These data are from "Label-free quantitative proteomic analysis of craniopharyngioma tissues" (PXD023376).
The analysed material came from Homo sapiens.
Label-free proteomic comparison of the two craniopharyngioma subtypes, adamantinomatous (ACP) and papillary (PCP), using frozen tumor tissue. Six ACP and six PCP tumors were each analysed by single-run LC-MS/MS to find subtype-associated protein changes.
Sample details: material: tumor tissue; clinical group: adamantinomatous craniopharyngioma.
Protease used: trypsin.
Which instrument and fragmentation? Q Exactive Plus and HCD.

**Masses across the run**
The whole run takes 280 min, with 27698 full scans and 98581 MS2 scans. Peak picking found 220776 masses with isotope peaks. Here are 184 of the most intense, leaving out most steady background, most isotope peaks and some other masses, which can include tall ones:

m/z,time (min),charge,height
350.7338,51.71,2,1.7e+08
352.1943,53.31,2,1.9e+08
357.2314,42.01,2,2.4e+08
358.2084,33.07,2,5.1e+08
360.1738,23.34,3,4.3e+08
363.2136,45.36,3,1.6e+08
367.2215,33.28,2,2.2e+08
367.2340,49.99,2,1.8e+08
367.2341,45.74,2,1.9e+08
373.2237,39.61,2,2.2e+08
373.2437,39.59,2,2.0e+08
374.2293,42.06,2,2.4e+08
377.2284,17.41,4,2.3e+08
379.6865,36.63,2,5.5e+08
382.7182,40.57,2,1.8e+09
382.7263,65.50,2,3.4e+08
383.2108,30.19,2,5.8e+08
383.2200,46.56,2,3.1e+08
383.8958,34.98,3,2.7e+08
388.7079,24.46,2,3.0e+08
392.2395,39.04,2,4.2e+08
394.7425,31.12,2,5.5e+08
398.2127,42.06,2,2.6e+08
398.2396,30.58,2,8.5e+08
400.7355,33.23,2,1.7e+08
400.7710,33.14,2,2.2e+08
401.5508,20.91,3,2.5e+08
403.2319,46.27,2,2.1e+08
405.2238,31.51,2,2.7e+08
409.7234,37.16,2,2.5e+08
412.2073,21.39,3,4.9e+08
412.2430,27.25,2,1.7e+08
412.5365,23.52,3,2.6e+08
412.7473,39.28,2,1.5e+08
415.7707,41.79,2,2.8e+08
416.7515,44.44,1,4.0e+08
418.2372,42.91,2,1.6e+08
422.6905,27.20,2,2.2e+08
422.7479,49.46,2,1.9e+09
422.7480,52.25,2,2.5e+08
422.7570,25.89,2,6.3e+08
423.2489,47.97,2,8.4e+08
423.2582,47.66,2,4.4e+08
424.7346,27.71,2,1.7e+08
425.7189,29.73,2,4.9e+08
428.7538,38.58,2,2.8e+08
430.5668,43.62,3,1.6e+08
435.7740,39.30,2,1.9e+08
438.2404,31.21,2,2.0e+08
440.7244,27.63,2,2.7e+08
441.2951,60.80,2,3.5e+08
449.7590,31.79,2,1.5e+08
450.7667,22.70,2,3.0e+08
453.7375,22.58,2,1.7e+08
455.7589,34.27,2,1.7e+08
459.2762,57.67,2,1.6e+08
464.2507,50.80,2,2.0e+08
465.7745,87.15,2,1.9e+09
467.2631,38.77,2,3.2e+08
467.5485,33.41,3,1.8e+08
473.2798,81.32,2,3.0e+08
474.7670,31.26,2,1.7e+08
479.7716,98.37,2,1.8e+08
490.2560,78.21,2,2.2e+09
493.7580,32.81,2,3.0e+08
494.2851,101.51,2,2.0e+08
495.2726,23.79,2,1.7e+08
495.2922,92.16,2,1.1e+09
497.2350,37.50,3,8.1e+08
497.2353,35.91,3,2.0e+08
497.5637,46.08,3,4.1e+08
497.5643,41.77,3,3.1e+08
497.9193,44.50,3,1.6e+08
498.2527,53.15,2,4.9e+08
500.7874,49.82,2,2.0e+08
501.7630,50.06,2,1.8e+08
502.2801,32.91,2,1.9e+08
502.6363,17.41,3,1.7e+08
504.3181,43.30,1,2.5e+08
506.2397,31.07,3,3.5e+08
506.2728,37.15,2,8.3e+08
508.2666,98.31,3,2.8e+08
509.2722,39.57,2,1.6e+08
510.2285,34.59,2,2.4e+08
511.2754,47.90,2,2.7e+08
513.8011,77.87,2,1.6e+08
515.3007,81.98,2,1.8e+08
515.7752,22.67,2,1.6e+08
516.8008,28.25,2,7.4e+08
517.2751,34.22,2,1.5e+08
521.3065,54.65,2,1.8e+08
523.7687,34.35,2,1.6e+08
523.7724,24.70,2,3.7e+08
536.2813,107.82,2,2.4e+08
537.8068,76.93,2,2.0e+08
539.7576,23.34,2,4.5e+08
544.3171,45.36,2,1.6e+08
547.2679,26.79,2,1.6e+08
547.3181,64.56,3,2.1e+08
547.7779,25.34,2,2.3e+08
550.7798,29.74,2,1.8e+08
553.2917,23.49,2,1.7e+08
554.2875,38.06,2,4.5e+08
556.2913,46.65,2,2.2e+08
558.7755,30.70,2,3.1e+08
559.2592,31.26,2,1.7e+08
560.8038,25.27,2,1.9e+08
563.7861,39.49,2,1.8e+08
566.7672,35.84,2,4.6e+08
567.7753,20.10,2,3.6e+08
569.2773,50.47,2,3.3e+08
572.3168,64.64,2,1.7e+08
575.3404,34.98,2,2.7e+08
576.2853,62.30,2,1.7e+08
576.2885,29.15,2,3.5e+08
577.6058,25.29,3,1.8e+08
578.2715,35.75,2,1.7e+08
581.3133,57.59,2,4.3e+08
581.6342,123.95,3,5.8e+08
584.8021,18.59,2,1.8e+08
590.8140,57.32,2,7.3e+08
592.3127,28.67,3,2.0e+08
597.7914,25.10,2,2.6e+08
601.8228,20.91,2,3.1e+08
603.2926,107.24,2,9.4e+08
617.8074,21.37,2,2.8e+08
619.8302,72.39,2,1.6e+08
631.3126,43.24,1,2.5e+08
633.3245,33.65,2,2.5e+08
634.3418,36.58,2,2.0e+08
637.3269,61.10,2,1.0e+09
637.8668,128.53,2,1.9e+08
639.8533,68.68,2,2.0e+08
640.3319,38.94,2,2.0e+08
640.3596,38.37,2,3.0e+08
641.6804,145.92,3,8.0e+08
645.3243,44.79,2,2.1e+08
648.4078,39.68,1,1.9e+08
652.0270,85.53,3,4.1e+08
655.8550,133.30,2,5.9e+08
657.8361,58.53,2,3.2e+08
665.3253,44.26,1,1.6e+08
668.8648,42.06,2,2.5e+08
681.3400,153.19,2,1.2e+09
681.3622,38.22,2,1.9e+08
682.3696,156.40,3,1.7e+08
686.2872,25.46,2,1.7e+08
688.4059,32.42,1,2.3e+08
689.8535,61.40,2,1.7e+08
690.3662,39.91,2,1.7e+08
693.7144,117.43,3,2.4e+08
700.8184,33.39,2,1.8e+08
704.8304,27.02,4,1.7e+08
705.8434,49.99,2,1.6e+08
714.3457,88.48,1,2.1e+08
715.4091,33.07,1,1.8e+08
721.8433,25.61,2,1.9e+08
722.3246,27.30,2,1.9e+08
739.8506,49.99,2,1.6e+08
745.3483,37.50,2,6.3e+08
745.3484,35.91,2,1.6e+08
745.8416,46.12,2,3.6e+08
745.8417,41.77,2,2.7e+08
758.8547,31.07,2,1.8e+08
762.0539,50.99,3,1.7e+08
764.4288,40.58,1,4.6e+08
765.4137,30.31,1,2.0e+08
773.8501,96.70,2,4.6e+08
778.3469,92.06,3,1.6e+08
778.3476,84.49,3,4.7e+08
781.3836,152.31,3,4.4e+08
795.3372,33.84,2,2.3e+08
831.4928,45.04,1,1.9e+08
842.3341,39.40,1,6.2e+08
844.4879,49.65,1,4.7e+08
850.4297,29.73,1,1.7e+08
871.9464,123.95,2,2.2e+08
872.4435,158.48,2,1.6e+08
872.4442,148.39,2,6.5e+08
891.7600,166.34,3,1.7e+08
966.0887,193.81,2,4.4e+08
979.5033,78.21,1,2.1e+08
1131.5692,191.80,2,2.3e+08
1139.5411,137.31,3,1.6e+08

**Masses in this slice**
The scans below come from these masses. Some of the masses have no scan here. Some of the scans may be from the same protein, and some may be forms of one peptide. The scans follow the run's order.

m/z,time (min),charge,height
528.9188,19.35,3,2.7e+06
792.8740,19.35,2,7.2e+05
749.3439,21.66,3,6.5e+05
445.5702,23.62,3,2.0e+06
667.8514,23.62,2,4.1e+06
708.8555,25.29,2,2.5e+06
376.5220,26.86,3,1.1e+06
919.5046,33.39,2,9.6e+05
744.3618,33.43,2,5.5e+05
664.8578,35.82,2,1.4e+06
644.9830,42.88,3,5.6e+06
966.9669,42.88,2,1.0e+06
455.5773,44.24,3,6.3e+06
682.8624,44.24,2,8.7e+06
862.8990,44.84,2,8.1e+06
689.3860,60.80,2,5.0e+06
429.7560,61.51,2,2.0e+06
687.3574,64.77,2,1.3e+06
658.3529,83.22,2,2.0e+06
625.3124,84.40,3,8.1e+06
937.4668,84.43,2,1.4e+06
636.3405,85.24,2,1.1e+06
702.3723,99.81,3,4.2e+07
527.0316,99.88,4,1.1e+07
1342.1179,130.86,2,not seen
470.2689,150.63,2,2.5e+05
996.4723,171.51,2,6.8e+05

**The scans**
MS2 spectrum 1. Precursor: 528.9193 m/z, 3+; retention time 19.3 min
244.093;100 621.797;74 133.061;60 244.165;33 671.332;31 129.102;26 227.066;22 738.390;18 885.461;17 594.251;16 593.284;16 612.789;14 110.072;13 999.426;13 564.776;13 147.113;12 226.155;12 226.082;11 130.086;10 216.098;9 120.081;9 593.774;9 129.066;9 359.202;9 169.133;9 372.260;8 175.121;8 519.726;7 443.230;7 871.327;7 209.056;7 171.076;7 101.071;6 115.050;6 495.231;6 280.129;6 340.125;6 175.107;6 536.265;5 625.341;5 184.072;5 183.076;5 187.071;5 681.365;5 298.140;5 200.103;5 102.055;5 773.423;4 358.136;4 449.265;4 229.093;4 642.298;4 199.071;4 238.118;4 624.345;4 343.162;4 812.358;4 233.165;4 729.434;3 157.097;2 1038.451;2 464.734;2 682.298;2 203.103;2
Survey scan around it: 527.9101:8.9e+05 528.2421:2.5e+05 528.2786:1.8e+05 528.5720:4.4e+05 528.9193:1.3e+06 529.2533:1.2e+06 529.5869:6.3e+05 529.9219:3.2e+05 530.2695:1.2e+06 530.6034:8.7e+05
ID: DQVGGGGEFGGHDKPK 99%
Protein: Vesicular inhibitory amino acid transporter (SLC32A1, Q9H598)
Interpreted peaks: {"immonium Q": 101.071, "immonium E": 102.055, "immonium H": 110.072, "internal GG": 115.050, "immonium F": 120.081, "y(1)-H2O": 129.102, "y(1)-NH3": 130.086, "y(1)": 147.113, "internal VG": 157.097, "internal GE": 187.071, "a(2)": 216.098, "b(2)-H2O": 226.082, "y(2)-H2O": 226.155, "b(2)-NH3": 227.066, "internal GGGG": 229.093, "b(2)": 244.093, "y(2)": 244.165, "b(3)": 343.162, "y(3)": 372.260, "y(8)++": 443.230, "y(10)++": 536.265, "y(11)++": 564.776, "y(12)++": 593.284, "y(13)-H2O++": 612.789, "y(13)++": 621.797, "y(5)": 624.345, "y(14)++": 671.332, "y(6)": 681.365, "y(7)": 738.390, "y(8)": 885.461}

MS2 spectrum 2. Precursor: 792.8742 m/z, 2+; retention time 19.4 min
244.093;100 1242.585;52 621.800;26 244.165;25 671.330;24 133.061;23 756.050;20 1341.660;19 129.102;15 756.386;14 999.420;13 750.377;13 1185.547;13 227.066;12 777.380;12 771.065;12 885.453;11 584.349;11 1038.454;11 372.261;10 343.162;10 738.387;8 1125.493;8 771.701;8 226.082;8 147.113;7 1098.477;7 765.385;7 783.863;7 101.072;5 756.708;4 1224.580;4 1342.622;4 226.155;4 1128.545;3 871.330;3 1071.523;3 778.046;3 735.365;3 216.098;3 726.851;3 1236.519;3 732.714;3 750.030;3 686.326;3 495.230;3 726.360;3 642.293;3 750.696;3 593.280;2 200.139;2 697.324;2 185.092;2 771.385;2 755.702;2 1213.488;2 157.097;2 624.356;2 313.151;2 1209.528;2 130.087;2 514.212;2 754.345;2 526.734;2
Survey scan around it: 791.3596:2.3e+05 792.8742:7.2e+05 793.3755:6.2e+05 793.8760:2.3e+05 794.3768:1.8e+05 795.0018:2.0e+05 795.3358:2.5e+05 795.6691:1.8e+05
The same neutral mass as scan 1, in a different charge state and at about the same time. The peaks in common include scan 1's y(2), y(3), y(5), y(7), y(8), y(12)++, y(13)++ and y(14)++.
ID: DQVGGGGEFGGHDKPK 99%
Protein: Vesicular inhibitory amino acid transporter (SLC32A1, Q9H598)
Interpreted peaks: {"immonium Q": 101.072, "y(1)-H2O": 129.102, "y(1)-NH3": 130.087, "y(1)": 147.113, "internal VG": 157.097, "a(2)": 216.098, "b(2)-H2O": 226.082, "y(2)-H2O": 226.155, "b(2)-NH3": 227.066, "b(2)": 244.093, "y(2)": 244.165, "b(3)": 343.162, "y(3)": 372.261, "y(12)++": 593.280, "y(13)++": 621.800, "y(5)": 624.356, "y(14)++": 671.330, "y(15)-H2O++": 726.360, "y(15)-NH3++": 726.851, "y(15)++": 735.365, "y(7)": 738.387, "parent-H2O++": 783.863, "y(8)": 885.453, "y(10)": 1071.523, "b(12)": 1098.477, "y(11)": 1128.545, "y(12)": 1185.547, "b(13)": 1213.488, "y(13)-H2O": 1224.580, "y(13)": 1242.585, "y(14)": 1341.660}

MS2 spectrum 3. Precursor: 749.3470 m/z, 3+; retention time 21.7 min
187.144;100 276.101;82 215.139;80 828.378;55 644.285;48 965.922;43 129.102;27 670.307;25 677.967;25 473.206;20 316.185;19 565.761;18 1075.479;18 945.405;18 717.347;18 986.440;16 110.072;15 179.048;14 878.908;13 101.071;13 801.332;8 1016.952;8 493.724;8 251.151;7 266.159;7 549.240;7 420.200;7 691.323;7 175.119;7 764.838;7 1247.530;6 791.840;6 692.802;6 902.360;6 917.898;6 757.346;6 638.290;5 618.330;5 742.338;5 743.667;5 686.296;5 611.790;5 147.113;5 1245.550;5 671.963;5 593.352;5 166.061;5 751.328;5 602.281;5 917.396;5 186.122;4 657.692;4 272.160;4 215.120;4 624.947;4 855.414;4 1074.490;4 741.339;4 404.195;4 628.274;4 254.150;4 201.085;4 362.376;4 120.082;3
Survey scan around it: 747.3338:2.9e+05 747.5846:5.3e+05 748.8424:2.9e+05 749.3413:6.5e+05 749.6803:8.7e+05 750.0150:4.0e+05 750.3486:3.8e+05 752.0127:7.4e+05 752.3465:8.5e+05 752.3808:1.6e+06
ID: TLTPGGHAEHDGKPFC[Carbamidomethyl]HKPC[Carbamidomethyl] 99%
Protein: Cysteine-rich protein 2 (CRIP2, P52943)
Interpreted peaks: {"immonium H": 110.072, "immonium F": 120.082, "y(1)": 179.048, "internal GK": 186.122, "a(2)": 187.144, "internal AE": 201.085, "b(2)": 215.139, "internal HK": 266.159, "y(2)": 276.101, "b(3)": 316.185, "y(3)": 404.195, "internal PGGHA": 420.200, "y(7)++": 473.206, "internal PGGHAE": 549.240, "y(9)++": 565.761, "y(17)+++": 644.285, "internal PFC[Carbamidomethyl]HK": 670.307, "y(18)+++": 677.967, "b(14)-NH3++": 691.323, "parent-NH3+++": 743.667, "y(13)++": 791.840, "y(16)++": 917.396, "y(16)++ M+1": 917.898, "y(7)": 945.405, "y(17)++": 965.922, "y(10)": 1245.550}

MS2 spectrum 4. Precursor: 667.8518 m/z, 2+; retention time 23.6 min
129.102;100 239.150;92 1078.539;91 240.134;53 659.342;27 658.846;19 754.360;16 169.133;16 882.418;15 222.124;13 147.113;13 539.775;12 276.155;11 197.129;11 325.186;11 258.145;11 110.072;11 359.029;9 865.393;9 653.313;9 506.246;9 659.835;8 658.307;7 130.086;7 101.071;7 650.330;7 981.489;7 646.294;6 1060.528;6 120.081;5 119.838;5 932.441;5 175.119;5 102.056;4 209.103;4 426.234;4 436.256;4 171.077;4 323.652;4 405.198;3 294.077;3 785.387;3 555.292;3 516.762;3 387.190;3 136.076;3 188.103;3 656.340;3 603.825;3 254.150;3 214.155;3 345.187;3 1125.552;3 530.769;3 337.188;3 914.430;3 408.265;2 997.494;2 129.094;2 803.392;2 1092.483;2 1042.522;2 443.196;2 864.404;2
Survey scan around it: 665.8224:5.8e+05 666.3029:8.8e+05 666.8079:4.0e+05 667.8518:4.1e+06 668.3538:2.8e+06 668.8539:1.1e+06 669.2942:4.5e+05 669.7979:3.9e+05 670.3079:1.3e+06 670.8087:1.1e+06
ID: QKPVQTFTEEK 99%
Protein: Tropomodulin-3 (TMOD3, Q9NYL9)
Interpreted peaks: {"a(1)": 101.071, "immonium E": 102.056, "immonium F": 120.081, "y(1)-H2O": 129.102, "y(1)-NH3": 130.086, "y(1)": 147.113, "internal PV-CO": 169.133, "internal PV": 197.129, "b(2)-H2O": 239.150, "b(2)-NH3": 240.134, "y(2)-H2O": 258.145, "y(2)": 276.155, "internal PVQ": 325.186, "b(3)-NH3": 337.188, "y(3)-H2O": 387.190, "y(3)": 405.198, "internal PVQT": 426.234, "b(4)-NH3": 436.256, "y(4)": 506.246, "y(9)-H2O++": 530.769, "y(9)++": 539.775, "y(10)++": 603.825, "y(5)": 653.313, "parent-H2O++": 658.846, "parent-NH3++": 659.342, "y(6)": 754.360, "y(7)-H2O": 864.404, "y(7)-NH3": 865.393, "y(7)": 882.418, "y(8)": 981.489, "b(9)-NH3": 1042.522, "y(9)-H2O": 1060.528, "y(9)": 1078.539}

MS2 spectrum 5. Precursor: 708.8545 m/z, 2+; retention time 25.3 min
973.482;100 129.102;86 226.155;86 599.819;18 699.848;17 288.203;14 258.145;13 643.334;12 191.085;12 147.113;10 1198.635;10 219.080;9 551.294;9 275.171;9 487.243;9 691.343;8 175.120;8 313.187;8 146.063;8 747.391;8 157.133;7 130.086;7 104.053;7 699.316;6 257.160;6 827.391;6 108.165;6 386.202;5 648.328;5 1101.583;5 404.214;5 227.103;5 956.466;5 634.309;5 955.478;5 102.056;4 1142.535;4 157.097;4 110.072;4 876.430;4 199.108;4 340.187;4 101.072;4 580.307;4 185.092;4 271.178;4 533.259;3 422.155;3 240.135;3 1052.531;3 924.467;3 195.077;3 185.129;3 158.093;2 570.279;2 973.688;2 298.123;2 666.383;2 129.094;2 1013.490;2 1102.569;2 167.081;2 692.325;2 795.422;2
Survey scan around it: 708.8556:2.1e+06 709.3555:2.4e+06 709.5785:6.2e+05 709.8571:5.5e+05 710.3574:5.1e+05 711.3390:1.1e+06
ID: MSPKPELTEEQK 99%
Protein: Centrin-2 (CETN2, P41208)
Interpreted peaks: {"immonium Q": 101.072, "immonium E": 102.056, "immonium M": 104.053, "y(1)-H2O": 129.102, "y(1)-NH3": 130.086, "y(1)": 147.113, "internal SP-CO": 157.097, "internal SP-H2O": 167.081, "internal SP": 185.092, "a(2)": 191.085, "internal PE-CO": 199.108, "b(2)": 219.080, "internal PK": 226.155, "internal PE": 227.103, "y(2)-H2O": 257.160, "y(2)-NH3": 258.145, "y(2)": 275.171, "b(3)-H2O": 298.123, "internal SPK": 313.187, "internal PEL": 340.187, "y(3)-H2O": 386.202, "y(3)": 404.214, "y(8)++": 487.243, "y(4)": 533.259, "y(9)++": 551.294, "internal PELTE": 570.279, "y(10)++": 599.819, "y(5)": 634.309, "y(11)++": 643.334, "internal PKPELT": 666.383, "internal PELTEE": 699.316, "parent-H2O++": 699.848, "y(6)": 747.391, "y(7)": 876.430, "y(8)-H2O": 955.478, "y(8)-NH3": 956.466, "y(8)": 973.482, "b(9)": 1013.490, "y(9)": 1101.583, "b(10)": 1142.535, "y(10)": 1198.635}

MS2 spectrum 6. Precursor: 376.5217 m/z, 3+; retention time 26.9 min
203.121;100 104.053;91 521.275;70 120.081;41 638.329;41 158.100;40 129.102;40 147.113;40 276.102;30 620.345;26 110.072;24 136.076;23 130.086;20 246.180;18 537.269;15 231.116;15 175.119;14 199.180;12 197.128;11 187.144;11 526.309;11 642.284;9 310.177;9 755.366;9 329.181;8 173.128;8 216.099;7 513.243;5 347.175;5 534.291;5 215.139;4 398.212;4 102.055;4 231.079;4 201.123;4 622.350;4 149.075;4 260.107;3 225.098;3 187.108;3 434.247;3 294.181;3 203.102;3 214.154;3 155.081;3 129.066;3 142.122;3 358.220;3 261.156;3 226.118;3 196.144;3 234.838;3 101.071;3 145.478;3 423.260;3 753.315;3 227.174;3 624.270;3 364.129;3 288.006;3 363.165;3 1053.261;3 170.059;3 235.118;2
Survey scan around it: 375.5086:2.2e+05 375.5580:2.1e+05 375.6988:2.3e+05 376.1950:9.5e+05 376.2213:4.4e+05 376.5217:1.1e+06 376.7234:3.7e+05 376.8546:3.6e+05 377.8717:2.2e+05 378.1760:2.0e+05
ID: MQILEDHNK 98%
Protein: Utrophin (UTRN, P46939) (or a close relative)
Interpreted peaks: {"immonium Q": 101.071, "immonium E": 102.055, "immonium M": 104.053, "immonium H": 110.072, "y(1)-H2O": 129.102, "y(1)-NH3": 130.086, "y(1)": 147.113, "b(2)": 260.107, "y(2)": 261.156, "y(3)": 398.212, "y(4)": 513.243, "y(5)-H2O": 624.270, "y(5)": 642.284, "y(6)": 755.366}

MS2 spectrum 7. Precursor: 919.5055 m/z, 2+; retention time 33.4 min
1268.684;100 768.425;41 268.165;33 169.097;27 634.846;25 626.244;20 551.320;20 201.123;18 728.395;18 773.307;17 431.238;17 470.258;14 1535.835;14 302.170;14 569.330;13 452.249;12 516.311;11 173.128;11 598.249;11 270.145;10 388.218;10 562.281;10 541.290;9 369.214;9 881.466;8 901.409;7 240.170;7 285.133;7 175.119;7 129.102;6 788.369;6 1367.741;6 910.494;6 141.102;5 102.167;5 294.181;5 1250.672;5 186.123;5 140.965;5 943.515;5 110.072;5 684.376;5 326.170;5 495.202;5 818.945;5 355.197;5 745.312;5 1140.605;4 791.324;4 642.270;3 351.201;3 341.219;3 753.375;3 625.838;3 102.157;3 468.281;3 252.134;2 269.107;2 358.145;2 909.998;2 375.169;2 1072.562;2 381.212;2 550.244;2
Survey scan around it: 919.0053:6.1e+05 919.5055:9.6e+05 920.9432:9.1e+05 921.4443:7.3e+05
ID: no confident match

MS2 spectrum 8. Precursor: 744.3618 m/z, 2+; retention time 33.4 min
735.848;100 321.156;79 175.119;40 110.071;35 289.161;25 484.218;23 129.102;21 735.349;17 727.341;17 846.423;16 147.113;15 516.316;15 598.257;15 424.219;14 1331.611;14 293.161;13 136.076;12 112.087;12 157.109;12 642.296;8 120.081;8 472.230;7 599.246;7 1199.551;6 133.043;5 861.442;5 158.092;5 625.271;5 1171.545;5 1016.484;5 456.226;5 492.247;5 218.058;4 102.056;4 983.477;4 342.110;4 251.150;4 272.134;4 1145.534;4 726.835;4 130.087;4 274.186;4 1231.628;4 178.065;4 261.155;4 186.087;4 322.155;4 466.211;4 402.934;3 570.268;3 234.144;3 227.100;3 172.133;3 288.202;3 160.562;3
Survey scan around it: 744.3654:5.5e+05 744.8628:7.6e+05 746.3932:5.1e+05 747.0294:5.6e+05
ID: RWENFIHSENR 99%
Protein: Casein kinase II subunit alpha' (CSNK2A2, P19784)
Interpreted peaks: {"immonium E": 102.056, "immonium H": 110.071, "immonium R-NH3": 112.087, "immonium F": 120.081, "y(1)-H2O": 157.109, "y(1)-NH3": 158.092, "y(1)": 175.119, "internal IH": 251.150, "y(2)-NH3": 272.134, "y(2)": 289.161, "b(3)": 472.230, "b(7)++": 492.247, "y(5)-NH3": 625.271, "y(5)": 642.296, "parent-H2O++": 735.349, "parent-NH3++": 735.848, "b(6)": 846.423, "b(7)": 983.477, "y(8)": 1016.484, "y(9)": 1145.534, "b(9)": 1199.551, "y(10)": 1331.611}

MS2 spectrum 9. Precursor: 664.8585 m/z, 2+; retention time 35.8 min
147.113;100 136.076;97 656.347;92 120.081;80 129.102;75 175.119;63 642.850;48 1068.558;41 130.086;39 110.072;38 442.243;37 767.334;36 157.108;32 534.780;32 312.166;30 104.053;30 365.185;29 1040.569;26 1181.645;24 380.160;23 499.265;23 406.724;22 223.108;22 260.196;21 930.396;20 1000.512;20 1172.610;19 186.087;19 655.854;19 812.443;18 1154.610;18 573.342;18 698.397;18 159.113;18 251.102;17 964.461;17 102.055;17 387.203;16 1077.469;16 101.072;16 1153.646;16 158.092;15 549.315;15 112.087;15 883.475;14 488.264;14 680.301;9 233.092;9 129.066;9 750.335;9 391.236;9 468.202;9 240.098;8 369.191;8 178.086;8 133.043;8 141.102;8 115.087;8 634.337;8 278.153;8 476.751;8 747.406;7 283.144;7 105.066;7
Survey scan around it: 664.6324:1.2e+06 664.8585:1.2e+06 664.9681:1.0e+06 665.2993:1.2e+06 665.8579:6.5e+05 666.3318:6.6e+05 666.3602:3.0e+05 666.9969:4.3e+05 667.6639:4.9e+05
ID: RGAEIIVC[Carbamidomethyl]TPGR 90%
Protein: Probable ATP-dependent RNA helicase DDX46 (DDX46, Q7L014)
Interpreted peaks: {"immonium E": 102.055, "immonium R-NH3": 112.087, "immonium C(cam)": 133.043, "y(1)-H2O": 157.108, "y(1)-NH3": 158.092, "y(1)": 175.119, "y(3)-NH3": 312.166, "parent-H2O++": 655.854, "parent-NH3++": 656.347, "b(9)": 1000.512, "b(11)": 1154.610, "y(11)": 1172.610}
Apparently also in the isolation window: RPYAPINANAIK [z=2] - y(1) 147.113, y(2) 260.196, b(4) 488.264, b(6) 698.397, b(7) 812.443, b(8) 883.475, b(10) 1068.558, b(11) 1181.645

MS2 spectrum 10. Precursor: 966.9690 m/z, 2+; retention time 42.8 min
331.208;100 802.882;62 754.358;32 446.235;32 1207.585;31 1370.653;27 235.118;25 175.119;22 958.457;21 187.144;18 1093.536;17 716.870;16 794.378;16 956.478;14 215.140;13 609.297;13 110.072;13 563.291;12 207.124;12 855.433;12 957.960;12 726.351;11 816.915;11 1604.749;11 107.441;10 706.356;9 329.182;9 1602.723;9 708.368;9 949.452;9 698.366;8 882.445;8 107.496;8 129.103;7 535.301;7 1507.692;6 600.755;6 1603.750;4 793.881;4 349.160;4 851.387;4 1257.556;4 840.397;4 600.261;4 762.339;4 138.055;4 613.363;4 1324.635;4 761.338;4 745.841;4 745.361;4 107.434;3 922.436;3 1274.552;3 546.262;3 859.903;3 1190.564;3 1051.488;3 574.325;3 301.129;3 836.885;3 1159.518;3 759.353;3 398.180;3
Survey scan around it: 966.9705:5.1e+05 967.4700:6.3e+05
ID: TLNPHYNHTFVYN[Deamidated]GVR 99%
Protein: Synaptotagmin-like protein 4 (SYTL4, Q96C24)
Interpreted peaks: {"immonium H": 110.072, "y(1)": 175.119, "a(2)": 187.144, "internal PH-CO": 207.124, "b(2)": 215.140, "internal PH": 235.118, "internal HY": 301.129, "b(3)": 329.182, "y(3)": 331.208, "internal NPH": 349.160, "internal PHY": 398.180, "y(4)": 446.235, "b(5)-NH3": 546.262, "b(5)": 563.291, "y(5)": 609.297, "y(6)": 708.368, "b(6)": 726.351, "y(12)-H2O++": 745.361, "y(12)-NH3++": 745.841, "y(12)++": 754.358, "y(13)-H2O++": 793.881, "y(13)-NH3++": 794.378, "y(13)++": 802.882, "b(7)": 840.397, "y(14)-NH3++": 851.387, "y(7)": 855.433, "y(14)++": 859.903, "y(8)": 956.478, "parent-H2O++": 957.960, "parent-NH3++": 958.457, "y(9)": 1093.536, "y(10)-NH3": 1190.564, "y(10)": 1207.585, "b(11)": 1324.635, "y(11)": 1370.653, "y(12)": 1507.692, "b(13)": 1602.723, "y(13)": 1604.749}

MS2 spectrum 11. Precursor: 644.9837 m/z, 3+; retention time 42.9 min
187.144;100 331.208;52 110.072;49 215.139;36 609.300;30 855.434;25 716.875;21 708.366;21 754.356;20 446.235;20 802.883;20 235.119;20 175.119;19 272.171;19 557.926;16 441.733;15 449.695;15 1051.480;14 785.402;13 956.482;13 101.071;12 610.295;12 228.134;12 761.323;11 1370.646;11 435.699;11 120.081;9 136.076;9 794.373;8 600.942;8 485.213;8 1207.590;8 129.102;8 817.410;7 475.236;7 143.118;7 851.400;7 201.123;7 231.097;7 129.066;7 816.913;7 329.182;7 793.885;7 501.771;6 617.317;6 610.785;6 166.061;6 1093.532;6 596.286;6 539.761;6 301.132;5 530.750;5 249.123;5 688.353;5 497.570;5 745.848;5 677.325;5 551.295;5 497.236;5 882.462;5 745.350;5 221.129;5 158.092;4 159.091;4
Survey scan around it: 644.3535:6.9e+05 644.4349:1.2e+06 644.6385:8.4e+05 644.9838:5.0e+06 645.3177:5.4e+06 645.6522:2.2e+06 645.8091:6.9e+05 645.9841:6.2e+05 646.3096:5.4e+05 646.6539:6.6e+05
The same neutral mass as scan 10, at another charge and at about the same time. Shared peaks include that scan's y(6), y(7), y(8), y(9), y(10), y(11), y(12)++ and y(13)++.
ID: TLNPHYNHTFVYN[Deamidated]GVR 99%
Protein: Synaptotagmin-like protein 4 (SYTL4, Q96C24)
Interpreted peaks: {"immonium H": 110.072, "immonium F": 120.081, "immonium Y": 136.076, "y(1)-NH3": 158.092, "y(1)": 175.119, "a(2)": 187.144, "b(2)": 215.139, "internal TF-CO": 221.129, "internal LN": 228.134, "internal PH": 235.119, "internal TF": 249.123, "internal HY": 301.132, "b(3)": 329.182, "y(3)": 331.208, "y(4)": 446.235, "b(9)-H2O++": 530.750, "b(9)++": 539.761, "y(5)": 609.300, "y(6)": 708.366, "y(12)-H2O++": 745.350, "y(12)-NH3++": 745.848, "y(12)++": 754.356, "y(13)-H2O++": 793.885, "y(13)-NH3++": 794.373, "y(13)++": 802.883, "y(7)": 855.434, "y(8)": 956.482, "y(9)": 1093.532, "y(10)": 1207.590, "y(11)": 1370.646}

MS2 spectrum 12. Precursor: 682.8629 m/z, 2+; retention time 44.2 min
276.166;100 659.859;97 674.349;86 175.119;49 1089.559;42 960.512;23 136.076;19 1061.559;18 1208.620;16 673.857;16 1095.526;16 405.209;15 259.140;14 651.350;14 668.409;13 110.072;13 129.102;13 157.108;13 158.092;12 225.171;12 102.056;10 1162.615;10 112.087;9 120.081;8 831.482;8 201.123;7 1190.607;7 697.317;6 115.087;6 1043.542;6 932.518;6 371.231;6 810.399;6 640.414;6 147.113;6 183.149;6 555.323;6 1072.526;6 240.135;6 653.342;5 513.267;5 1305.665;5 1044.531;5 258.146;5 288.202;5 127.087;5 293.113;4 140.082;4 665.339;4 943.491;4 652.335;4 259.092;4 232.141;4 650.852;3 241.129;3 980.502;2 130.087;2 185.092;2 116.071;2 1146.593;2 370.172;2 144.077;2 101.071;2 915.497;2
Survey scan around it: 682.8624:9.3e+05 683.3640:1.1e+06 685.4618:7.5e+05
ID: RIS[Formyl]GLIYEETR 90%
Protein: Histone H4 (H4C1, P62805)
Interpreted peaks: {"immonium E": 102.056, "immonium R-NH3": 112.087, "immonium Y": 136.076, "y(1)-H2O": 157.108, "y(1)-NH3": 158.092, "y(1)": 175.119, "internal EE": 259.092, "y(2)-NH3": 259.140, "y(2)": 276.166, "internal YE": 293.113, "y(3)": 405.209, "b(5)": 555.323, "a(6)": 640.414, "b(6)": 668.409, "parent-H2O++": 673.857, "parent-NH3++": 674.349, "y(5)": 697.317, "y(6)": 810.399, "b(7)": 831.482, "a(8)": 932.518, "b(8)-NH3": 943.491, "b(8)": 960.512, "y(8)": 980.502, "a(9)": 1061.559, "b(9)-NH3": 1072.526, "b(9)": 1089.559, "y(9)": 1095.526, "a(10)": 1162.615, "b(10)": 1190.607, "y(10)": 1208.620}

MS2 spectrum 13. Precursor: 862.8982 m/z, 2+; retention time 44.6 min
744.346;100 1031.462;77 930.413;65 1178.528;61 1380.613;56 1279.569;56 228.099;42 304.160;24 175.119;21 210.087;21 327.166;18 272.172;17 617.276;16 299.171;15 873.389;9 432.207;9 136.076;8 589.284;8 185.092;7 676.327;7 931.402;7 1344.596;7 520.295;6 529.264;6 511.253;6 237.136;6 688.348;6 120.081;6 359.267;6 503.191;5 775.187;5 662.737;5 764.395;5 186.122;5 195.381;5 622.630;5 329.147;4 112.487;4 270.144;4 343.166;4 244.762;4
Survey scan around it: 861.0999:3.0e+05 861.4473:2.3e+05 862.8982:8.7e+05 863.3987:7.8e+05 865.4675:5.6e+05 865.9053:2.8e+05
ID: ASSVTTFTGEPNTC[Carbamidomethyl]PR 99%
Protein: Cysteine-rich protein 2 (CRIP2, P52943)
Interpreted peaks: {"immonium F": 120.081, "y(1)": 175.119, "b(3)-H2O": 228.099, "y(2)": 272.172, "b(4)-H2O": 327.166, "y(3)": 432.207, "b(6)-H2O": 529.264, "b(7)-H2O": 676.327, "y(6)": 744.346, "y(7)": 873.389, "y(8)": 930.413, "y(9)": 1031.462, "y(10)": 1178.528, "y(11)": 1279.569, "y(12)": 1380.613}

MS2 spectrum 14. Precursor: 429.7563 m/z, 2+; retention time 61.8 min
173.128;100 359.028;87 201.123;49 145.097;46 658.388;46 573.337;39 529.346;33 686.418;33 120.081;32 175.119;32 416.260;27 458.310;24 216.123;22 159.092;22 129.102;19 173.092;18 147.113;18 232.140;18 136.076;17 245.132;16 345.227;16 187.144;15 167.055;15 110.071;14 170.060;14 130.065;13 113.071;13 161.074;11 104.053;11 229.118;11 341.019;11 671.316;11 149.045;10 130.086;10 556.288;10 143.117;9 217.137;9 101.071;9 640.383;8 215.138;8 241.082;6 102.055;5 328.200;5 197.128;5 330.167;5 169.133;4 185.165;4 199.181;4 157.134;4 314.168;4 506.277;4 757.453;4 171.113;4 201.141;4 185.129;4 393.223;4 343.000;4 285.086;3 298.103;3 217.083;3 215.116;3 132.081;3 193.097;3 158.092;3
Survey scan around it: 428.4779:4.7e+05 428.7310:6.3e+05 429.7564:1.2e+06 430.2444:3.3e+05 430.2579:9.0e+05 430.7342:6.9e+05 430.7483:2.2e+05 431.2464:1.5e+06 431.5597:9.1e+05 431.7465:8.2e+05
ID: TAIDLIGR 98%
Protein: WD repeat-containing protein 7 (WDR7, Q9Y4E6)
Interpreted peaks: {"a(2)": 145.097, "y(1)-NH3": 158.092, "b(2)": 173.092, "y(1)": 175.119, "y(2)-NH3": 215.116, "y(2)": 232.140, "y(3)-NH3": 328.200, "y(3)": 345.227, "y(4)": 458.310, "y(5)": 573.337, "y(6)": 686.418, "y(7)": 757.453}
Apparently also in the isolation window: SLELAIGR [z=2] - b(2) 201.123, b(3) 330.167, y(4) 416.260, y(5) 529.346, y(6) 658.388

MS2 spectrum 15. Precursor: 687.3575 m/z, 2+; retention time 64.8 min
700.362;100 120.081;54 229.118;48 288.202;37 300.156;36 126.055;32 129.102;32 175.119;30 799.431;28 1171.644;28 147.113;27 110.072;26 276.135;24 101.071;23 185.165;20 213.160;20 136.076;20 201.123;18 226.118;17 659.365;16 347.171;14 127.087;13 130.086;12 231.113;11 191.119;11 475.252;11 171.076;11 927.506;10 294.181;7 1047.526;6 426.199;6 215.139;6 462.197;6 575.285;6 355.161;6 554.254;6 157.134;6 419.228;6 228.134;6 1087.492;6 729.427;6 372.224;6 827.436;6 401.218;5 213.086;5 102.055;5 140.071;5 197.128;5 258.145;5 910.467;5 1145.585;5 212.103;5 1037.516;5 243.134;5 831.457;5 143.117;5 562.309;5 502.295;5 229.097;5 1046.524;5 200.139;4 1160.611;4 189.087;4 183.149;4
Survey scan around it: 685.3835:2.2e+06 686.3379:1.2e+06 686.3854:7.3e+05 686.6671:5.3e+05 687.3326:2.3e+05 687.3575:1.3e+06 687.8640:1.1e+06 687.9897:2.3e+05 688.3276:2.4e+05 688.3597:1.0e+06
ID: IDAFQVPQEAQK 99%
Protein: Utrophin (UTRN, P46939)
Interpreted peaks: {"immonium Q": 101.071, "immonium E": 102.055, "immonium F": 120.081, "y(1)-H2O": 129.102, "y(1)-NH3": 130.086, "y(1)": 147.113, "a(2)": 201.123, "b(2)": 229.118, "y(2)-NH3": 258.145, "b(3)": 300.156, "internal AFQ": 347.171, "internal PQE": 355.161, "internal PQEA": 426.199, "internal DAFQ": 462.197, "y(4)": 475.252, "internal PQEAQ": 554.254, "b(5)": 575.285, "y(6)": 700.362, "y(7)": 799.431, "y(8)-NH3": 910.467, "y(10)": 1145.585}

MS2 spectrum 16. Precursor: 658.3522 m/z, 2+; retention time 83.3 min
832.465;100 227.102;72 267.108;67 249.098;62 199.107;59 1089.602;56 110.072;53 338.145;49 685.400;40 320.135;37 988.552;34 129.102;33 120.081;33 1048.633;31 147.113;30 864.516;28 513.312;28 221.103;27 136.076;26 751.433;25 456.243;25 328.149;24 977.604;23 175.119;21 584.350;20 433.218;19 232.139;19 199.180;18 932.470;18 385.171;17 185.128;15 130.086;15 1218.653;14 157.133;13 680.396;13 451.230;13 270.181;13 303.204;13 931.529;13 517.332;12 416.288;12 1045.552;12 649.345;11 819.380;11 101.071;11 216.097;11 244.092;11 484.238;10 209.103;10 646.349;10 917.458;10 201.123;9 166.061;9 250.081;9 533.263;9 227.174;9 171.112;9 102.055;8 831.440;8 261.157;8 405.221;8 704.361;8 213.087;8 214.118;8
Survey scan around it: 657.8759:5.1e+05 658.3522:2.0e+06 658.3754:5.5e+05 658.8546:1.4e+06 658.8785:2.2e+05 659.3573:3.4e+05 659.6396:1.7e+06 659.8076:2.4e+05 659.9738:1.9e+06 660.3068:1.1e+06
ID: PETGVFTAPLAGR 99%
Protein: EMILIN-1 (EMILIN1, Q9Y6C2)
Interpreted peaks: {"immonium E": 102.055, "immonium F": 120.081, "y(1)": 175.119, "a(2)": 199.107, "b(2)": 227.102, "y(2)": 232.139, "b(3)": 328.149, "b(4)": 385.171, "a(5)": 456.243, "b(5)": 484.238, "y(5)": 513.312, "y(6)": 584.350, "parent-H2O++": 649.345, "y(7)": 685.400, "y(8)": 832.465, "y(9)": 931.529, "y(10)": 988.552, "y(11)": 1089.602, "y(12)": 1218.653}

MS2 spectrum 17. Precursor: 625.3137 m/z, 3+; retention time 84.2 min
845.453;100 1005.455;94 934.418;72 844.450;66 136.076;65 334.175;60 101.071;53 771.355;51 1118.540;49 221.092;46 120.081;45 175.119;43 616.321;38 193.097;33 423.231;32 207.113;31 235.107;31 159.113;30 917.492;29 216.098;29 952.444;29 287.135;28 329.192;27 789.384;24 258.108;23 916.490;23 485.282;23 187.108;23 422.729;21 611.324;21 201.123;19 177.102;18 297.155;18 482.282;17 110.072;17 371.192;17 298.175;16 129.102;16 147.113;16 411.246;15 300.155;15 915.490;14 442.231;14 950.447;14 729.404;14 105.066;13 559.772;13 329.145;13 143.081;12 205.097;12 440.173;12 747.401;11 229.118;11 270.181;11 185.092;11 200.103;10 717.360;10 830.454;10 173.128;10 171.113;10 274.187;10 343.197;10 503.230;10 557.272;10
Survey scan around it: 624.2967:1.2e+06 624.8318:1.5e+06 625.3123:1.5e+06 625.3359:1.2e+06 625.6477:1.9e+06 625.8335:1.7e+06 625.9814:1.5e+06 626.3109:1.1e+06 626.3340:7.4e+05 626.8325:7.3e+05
ID: VSQAAADLLAYC[Carbamidomethyl]EAHVR 99%
Protein: Guanine nucleotide-binding protein G(I)/G(S)/G(O) subunit gamma-4 (GNG4, P50150)
Interpreted peaks: {"immonium Q": 101.071, "immonium H": 110.072, "immonium Y": 136.076, "a(2)": 159.113, "y(1)": 175.119, "b(2)": 187.108, "internal AAD": 258.108, "y(2)": 274.187, "internal SQA": 287.135, "b(3)-H2O": 297.155, "internal ADL": 300.155, "internal AAAD": 329.145, "internal AADL": 371.192, "y(3)": 411.246, "y(4)": 482.282, "y(8)++": 503.230, "y(9)++": 559.772, "y(5)": 611.324, "y(10)++": 616.321, "y(6)": 771.355, "y(7)": 934.418, "y(8)": 1005.455, "y(9)": 1118.540}

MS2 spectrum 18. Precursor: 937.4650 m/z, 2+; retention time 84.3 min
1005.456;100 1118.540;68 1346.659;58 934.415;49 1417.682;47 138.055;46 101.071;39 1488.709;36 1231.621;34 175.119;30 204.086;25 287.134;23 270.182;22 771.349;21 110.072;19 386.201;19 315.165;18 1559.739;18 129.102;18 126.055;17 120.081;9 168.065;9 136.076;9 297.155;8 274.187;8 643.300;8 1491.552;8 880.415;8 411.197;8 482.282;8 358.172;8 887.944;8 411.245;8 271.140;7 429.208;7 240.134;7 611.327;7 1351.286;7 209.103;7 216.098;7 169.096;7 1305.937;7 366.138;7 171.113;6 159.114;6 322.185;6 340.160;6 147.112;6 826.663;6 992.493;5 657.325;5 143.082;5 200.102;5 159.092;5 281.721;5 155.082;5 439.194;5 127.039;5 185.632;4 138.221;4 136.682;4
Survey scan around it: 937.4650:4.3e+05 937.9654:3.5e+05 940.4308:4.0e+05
The same neutral mass as scan 17, at another charge and at about the same time. Shared peaks include that scan's y(2), y(3), y(4), y(5), y(6), y(7), y(8) and y(9).
ID: VSQAAADLLAYC[Carbamidomethyl]EAHVR 99%
Protein: Guanine nucleotide-binding protein G(I)/G(S)/G(O) subunit gamma-4 (GNG4, P50150)
Interpreted peaks: {"immonium Q": 101.071, "immonium H": 110.072, "immonium Y": 136.076, "internal AA": 143.082, "a(2)": 159.114, "b(2)-H2O": 169.096, "y(1)": 175.119, "internal QA": 200.102, "internal AH": 209.103, "internal SQ": 216.098, "internal QAA": 271.140, "y(2)": 274.187, "internal SQA": 287.134, "b(3)-H2O": 297.155, "b(3)": 315.165, "internal SQAA": 358.172, "b(4)": 386.201, "y(3)": 411.245, "y(4)": 482.282, "y(5)": 611.327, "b(7)": 643.300, "y(6)": 771.349, "y(7)": 934.415, "y(8)": 1005.456, "y(9)": 1118.540, "y(10)": 1231.621, "y(11)": 1346.659, "y(12)": 1417.682, "y(13)": 1488.709, "y(14)": 1559.739}

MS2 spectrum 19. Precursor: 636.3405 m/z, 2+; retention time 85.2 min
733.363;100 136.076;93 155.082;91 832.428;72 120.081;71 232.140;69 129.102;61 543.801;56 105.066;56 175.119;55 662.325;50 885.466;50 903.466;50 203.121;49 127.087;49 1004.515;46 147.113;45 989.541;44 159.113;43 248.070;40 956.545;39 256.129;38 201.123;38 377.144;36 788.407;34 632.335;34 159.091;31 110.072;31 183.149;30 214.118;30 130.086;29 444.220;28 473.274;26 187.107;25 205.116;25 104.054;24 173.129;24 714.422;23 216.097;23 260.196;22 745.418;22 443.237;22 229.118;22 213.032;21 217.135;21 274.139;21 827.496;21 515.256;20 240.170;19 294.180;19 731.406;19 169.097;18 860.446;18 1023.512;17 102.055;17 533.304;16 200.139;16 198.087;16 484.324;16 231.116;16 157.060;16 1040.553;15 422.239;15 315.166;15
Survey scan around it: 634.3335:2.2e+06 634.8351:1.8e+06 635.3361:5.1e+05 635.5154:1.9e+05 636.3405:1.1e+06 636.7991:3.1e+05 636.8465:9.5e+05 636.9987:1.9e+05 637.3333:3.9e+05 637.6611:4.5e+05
ID: GPITAVAFAPDGR 99%
Protein: WD repeat-containing protein 7 (WDR7, Q9Y4E6)
Interpreted peaks: {"immonium F": 120.081, "a(2)": 127.087, "b(2)": 155.082, "y(1)": 175.119, "y(2)": 232.140, "a(3)": 240.170, "b(5)-H2O": 422.239, "y(9)-H2O++": 443.237, "y(4)": 444.220, "y(5)": 515.256, "y(6)": 662.325, "y(7)": 733.363, "y(8)": 832.428, "y(9)": 903.466, "y(10)": 1004.515}

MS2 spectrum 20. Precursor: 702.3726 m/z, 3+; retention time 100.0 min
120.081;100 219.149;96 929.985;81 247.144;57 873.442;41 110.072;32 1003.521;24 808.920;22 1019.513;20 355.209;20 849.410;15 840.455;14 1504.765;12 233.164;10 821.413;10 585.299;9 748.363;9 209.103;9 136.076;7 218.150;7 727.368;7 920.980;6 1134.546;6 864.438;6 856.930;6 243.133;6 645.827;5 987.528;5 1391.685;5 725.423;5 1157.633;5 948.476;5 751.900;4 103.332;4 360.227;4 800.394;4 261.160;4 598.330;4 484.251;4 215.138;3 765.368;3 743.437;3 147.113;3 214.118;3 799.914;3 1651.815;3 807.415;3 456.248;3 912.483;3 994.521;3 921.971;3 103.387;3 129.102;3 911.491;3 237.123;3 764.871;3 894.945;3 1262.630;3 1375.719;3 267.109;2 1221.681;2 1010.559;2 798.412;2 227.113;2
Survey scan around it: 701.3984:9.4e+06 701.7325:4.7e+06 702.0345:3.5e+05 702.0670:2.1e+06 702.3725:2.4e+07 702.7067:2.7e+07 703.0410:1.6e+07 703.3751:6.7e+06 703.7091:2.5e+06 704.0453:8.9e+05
ID: VFLENVIRDAVTYTEHAK 99%
Protein: Histone H4 (H4C1, P62805)
Interpreted peaks: {"immonium H": 110.072, "immonium F": 120.081, "y(1)-H2O": 129.102, "immonium Y": 136.076, "y(1)": 147.113, "internal HA": 209.103, "internal NV": 214.118, "internal LE-CO": 215.138, "y(2)": 218.150, "a(2)": 219.149, "internal FL-CO": 233.164, "internal LE": 243.133, "b(2)": 247.144, "internal FL": 261.160, "internal EH": 267.109, "y(3)": 355.209, "b(3)": 360.227, "internal LENV": 456.248, "y(4)": 484.251, "y(5)": 585.299, "y(11)++": 645.827, "y(6)": 748.363, "y(13)++": 751.900, "y(14)-H2O++": 799.914, "y(14)++": 808.920, "y(7)": 849.410, "y(15)-H2O++": 864.438, "y(15)++": 873.442, "y(16)-H2O++": 920.980, "y(16)++": 929.985, "y(8)": 948.476, "y(17)-H2O++": 994.521, "y(17)++": 1003.521, "y(9)": 1019.513, "y(10)": 1134.546, "b(10)": 1157.633}

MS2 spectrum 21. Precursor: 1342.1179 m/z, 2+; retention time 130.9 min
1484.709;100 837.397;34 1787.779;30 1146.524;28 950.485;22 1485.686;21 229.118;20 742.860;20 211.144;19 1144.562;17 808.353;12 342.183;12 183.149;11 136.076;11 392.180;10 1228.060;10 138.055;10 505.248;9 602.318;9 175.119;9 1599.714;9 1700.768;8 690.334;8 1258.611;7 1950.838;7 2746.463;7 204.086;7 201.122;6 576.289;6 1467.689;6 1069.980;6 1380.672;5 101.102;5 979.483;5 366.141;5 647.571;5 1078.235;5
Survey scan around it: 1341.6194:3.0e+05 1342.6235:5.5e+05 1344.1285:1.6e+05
ID: VEYPIMYSTDPENGHIFNC[Carbamidomethyl]IQR 99%
Protein: Glutathione S-transferase 3, mitochondrial (MGST3, O14880)
Interpreted peaks: {"immonium Y": 136.076, "y(1)": 175.119, "internal PI-CO": 183.149, "a(2)": 201.122, "internal PI": 211.144, "b(2)": 229.118, "internal PIM": 342.183, "b(3)": 392.180, "internal YPIM": 505.248, "y(4)": 576.289, "b(5)": 602.318, "y(5)": 690.334, "y(12)++": 742.860, "y(6)": 837.397, "y(7)": 950.485, "y(9)": 1144.562, "y(19)++": 1146.524, "y(20)++": 1228.060, "y(10)": 1258.611, "y(12)-NH3": 1467.689, "y(12)": 1484.709, "y(13)": 1599.714, "y(14)": 1700.768, "y(15)": 1787.779, "y(16)": 1950.838}

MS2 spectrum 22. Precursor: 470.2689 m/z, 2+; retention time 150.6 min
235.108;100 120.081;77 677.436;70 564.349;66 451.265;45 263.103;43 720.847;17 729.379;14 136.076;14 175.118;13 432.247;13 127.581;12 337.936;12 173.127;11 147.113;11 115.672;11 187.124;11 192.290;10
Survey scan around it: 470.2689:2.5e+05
ID: DFLLYLR 99%
Protein: N-acetyllactosaminide beta-1,3-N-acetylglucosaminyltransferase 2 (B3GNT2, Q9NY97)
Interpreted peaks: {"immonium F": 120.081, "immonium Y": 136.076, "y(1)": 175.118, "a(2)": 235.108, "b(2)": 263.103, "y(3)": 451.265, "y(4)": 564.349, "y(5)": 677.436}

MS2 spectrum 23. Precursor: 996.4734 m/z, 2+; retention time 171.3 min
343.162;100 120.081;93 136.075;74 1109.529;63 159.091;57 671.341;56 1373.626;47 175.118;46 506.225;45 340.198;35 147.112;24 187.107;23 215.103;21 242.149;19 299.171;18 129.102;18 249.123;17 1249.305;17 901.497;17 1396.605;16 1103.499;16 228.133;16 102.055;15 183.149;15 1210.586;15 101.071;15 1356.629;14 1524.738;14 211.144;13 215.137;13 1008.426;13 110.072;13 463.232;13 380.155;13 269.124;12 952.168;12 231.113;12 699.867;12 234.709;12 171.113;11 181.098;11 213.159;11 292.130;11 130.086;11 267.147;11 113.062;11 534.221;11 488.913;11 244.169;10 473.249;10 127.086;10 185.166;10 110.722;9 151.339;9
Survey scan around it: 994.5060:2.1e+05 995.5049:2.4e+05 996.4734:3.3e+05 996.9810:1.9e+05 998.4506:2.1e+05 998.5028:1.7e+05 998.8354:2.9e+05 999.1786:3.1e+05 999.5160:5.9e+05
ID: DVQYIYTPFDSSLC[Carbamidomethyl]GVK 99%
Protein: Metalloproteinase inhibitor 4 (TIMP4, Q99727)
Interpreted peaks: {"immonium Q": 101.071, "immonium F": 120.081, "y(1)-H2O": 129.102, "y(1)-NH3": 130.086, "immonium Y": 136.075, "y(1)": 147.112, "a(2)": 187.107, "b(2)": 215.103, "internal VQ": 228.133, "internal QY": 292.130, "b(3)": 343.162, "y(4)": 463.232, "b(4)": 506.225, "internal PFDSS": 534.221, "y(10)": 1109.529, "y(11)": 1210.586, "y(12)-NH3": 1356.629, "y(12)": 1373.626}

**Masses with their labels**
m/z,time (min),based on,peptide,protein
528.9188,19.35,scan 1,DQVGGGGEFGGHDKPK,SLC32A1
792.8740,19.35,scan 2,DQVGGGGEFGGHDKPK,SLC32A1
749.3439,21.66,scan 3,TLTPGGHAEHDGKPFC[Carbamidomethyl]HKPC[Carbamidomethyl],CRIP2
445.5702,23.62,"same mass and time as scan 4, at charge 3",QKPVQTFTEEK,TMOD3
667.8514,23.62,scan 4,QKPVQTFTEEK,TMOD3
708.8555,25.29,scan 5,MSPKPELTEEQK,CETN2
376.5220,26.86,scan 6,MQILEDHNK,UTRN (or a close relative)
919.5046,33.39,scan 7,unknown,-
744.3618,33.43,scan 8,RWENFIHSENR,CSNK2A2
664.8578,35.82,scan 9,RGAEIIVC[Carbamidomethyl]TPGR,DDX46
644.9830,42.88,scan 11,TLNPHYNHTFVYN[Deamidated]GVR,SYTL4
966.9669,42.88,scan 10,TLNPHYNHTFVYN[Deamidated]GVR,SYTL4
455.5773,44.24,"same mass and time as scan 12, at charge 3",RIS[Formyl]GLIYEETR,H4C1
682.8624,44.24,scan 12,RIS[Formyl]GLIYEETR,H4C1
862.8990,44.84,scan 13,ASSVTTFTGEPNTC[Carbamidomethyl]PR,CRIP2
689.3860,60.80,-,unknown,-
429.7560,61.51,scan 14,TAIDLIGR,WDR7
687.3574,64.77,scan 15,IDAFQVPQEAQK,UTRN
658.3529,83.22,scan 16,PETGVFTAPLAGR,EMILIN1
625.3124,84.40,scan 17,VSQAAADLLAYC[Carbamidomethyl]EAHVR,GNG4
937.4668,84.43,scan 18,VSQAAADLLAYC[Carbamidomethyl]EAHVR,GNG4
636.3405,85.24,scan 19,GPITAVAFAPDGR,WDR7
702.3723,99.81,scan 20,VFLENVIRDAVTYTEHAK,H4C1
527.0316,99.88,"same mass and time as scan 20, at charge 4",VFLENVIRDAVTYTEHAK,H4C1
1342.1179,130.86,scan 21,VEYPIMYSTDPENGHIFNC[Carbamidomethyl]IQR,MGST3
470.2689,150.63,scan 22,DFLLYLR,B3GNT2
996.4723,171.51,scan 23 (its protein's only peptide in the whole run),DVQYIYTPFDSSLC[Carbamidomethyl]GVK,TIMP4 (rests on one peptide)

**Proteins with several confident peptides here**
- Scans 3 and 13: 2 peptides of Cysteine-rich protein 2 (CRIP2, P52943). These scans cover residues 38-57 and 113-128 of its 208 residues.
- Scans 6 and 15: 2 peptides of Utrophin (UTRN, P46939). These scans cover residues 1368-1379 and 3332-3340 of its 3433 residues. 1 of the peptides could also come from a close relative.
- Scans 12 and 20: 2 peptides of Histone H4 (H4C1, P62805). These scans cover residues 46-56 and 61-78 of its 103 residues.
- Scans 14 and 19: 2 peptides of WD repeat-containing protein 7 (WDR7, Q9Y4E6). These scans cover residues 1200-1207 and 1395-1407 of its 1490 residues.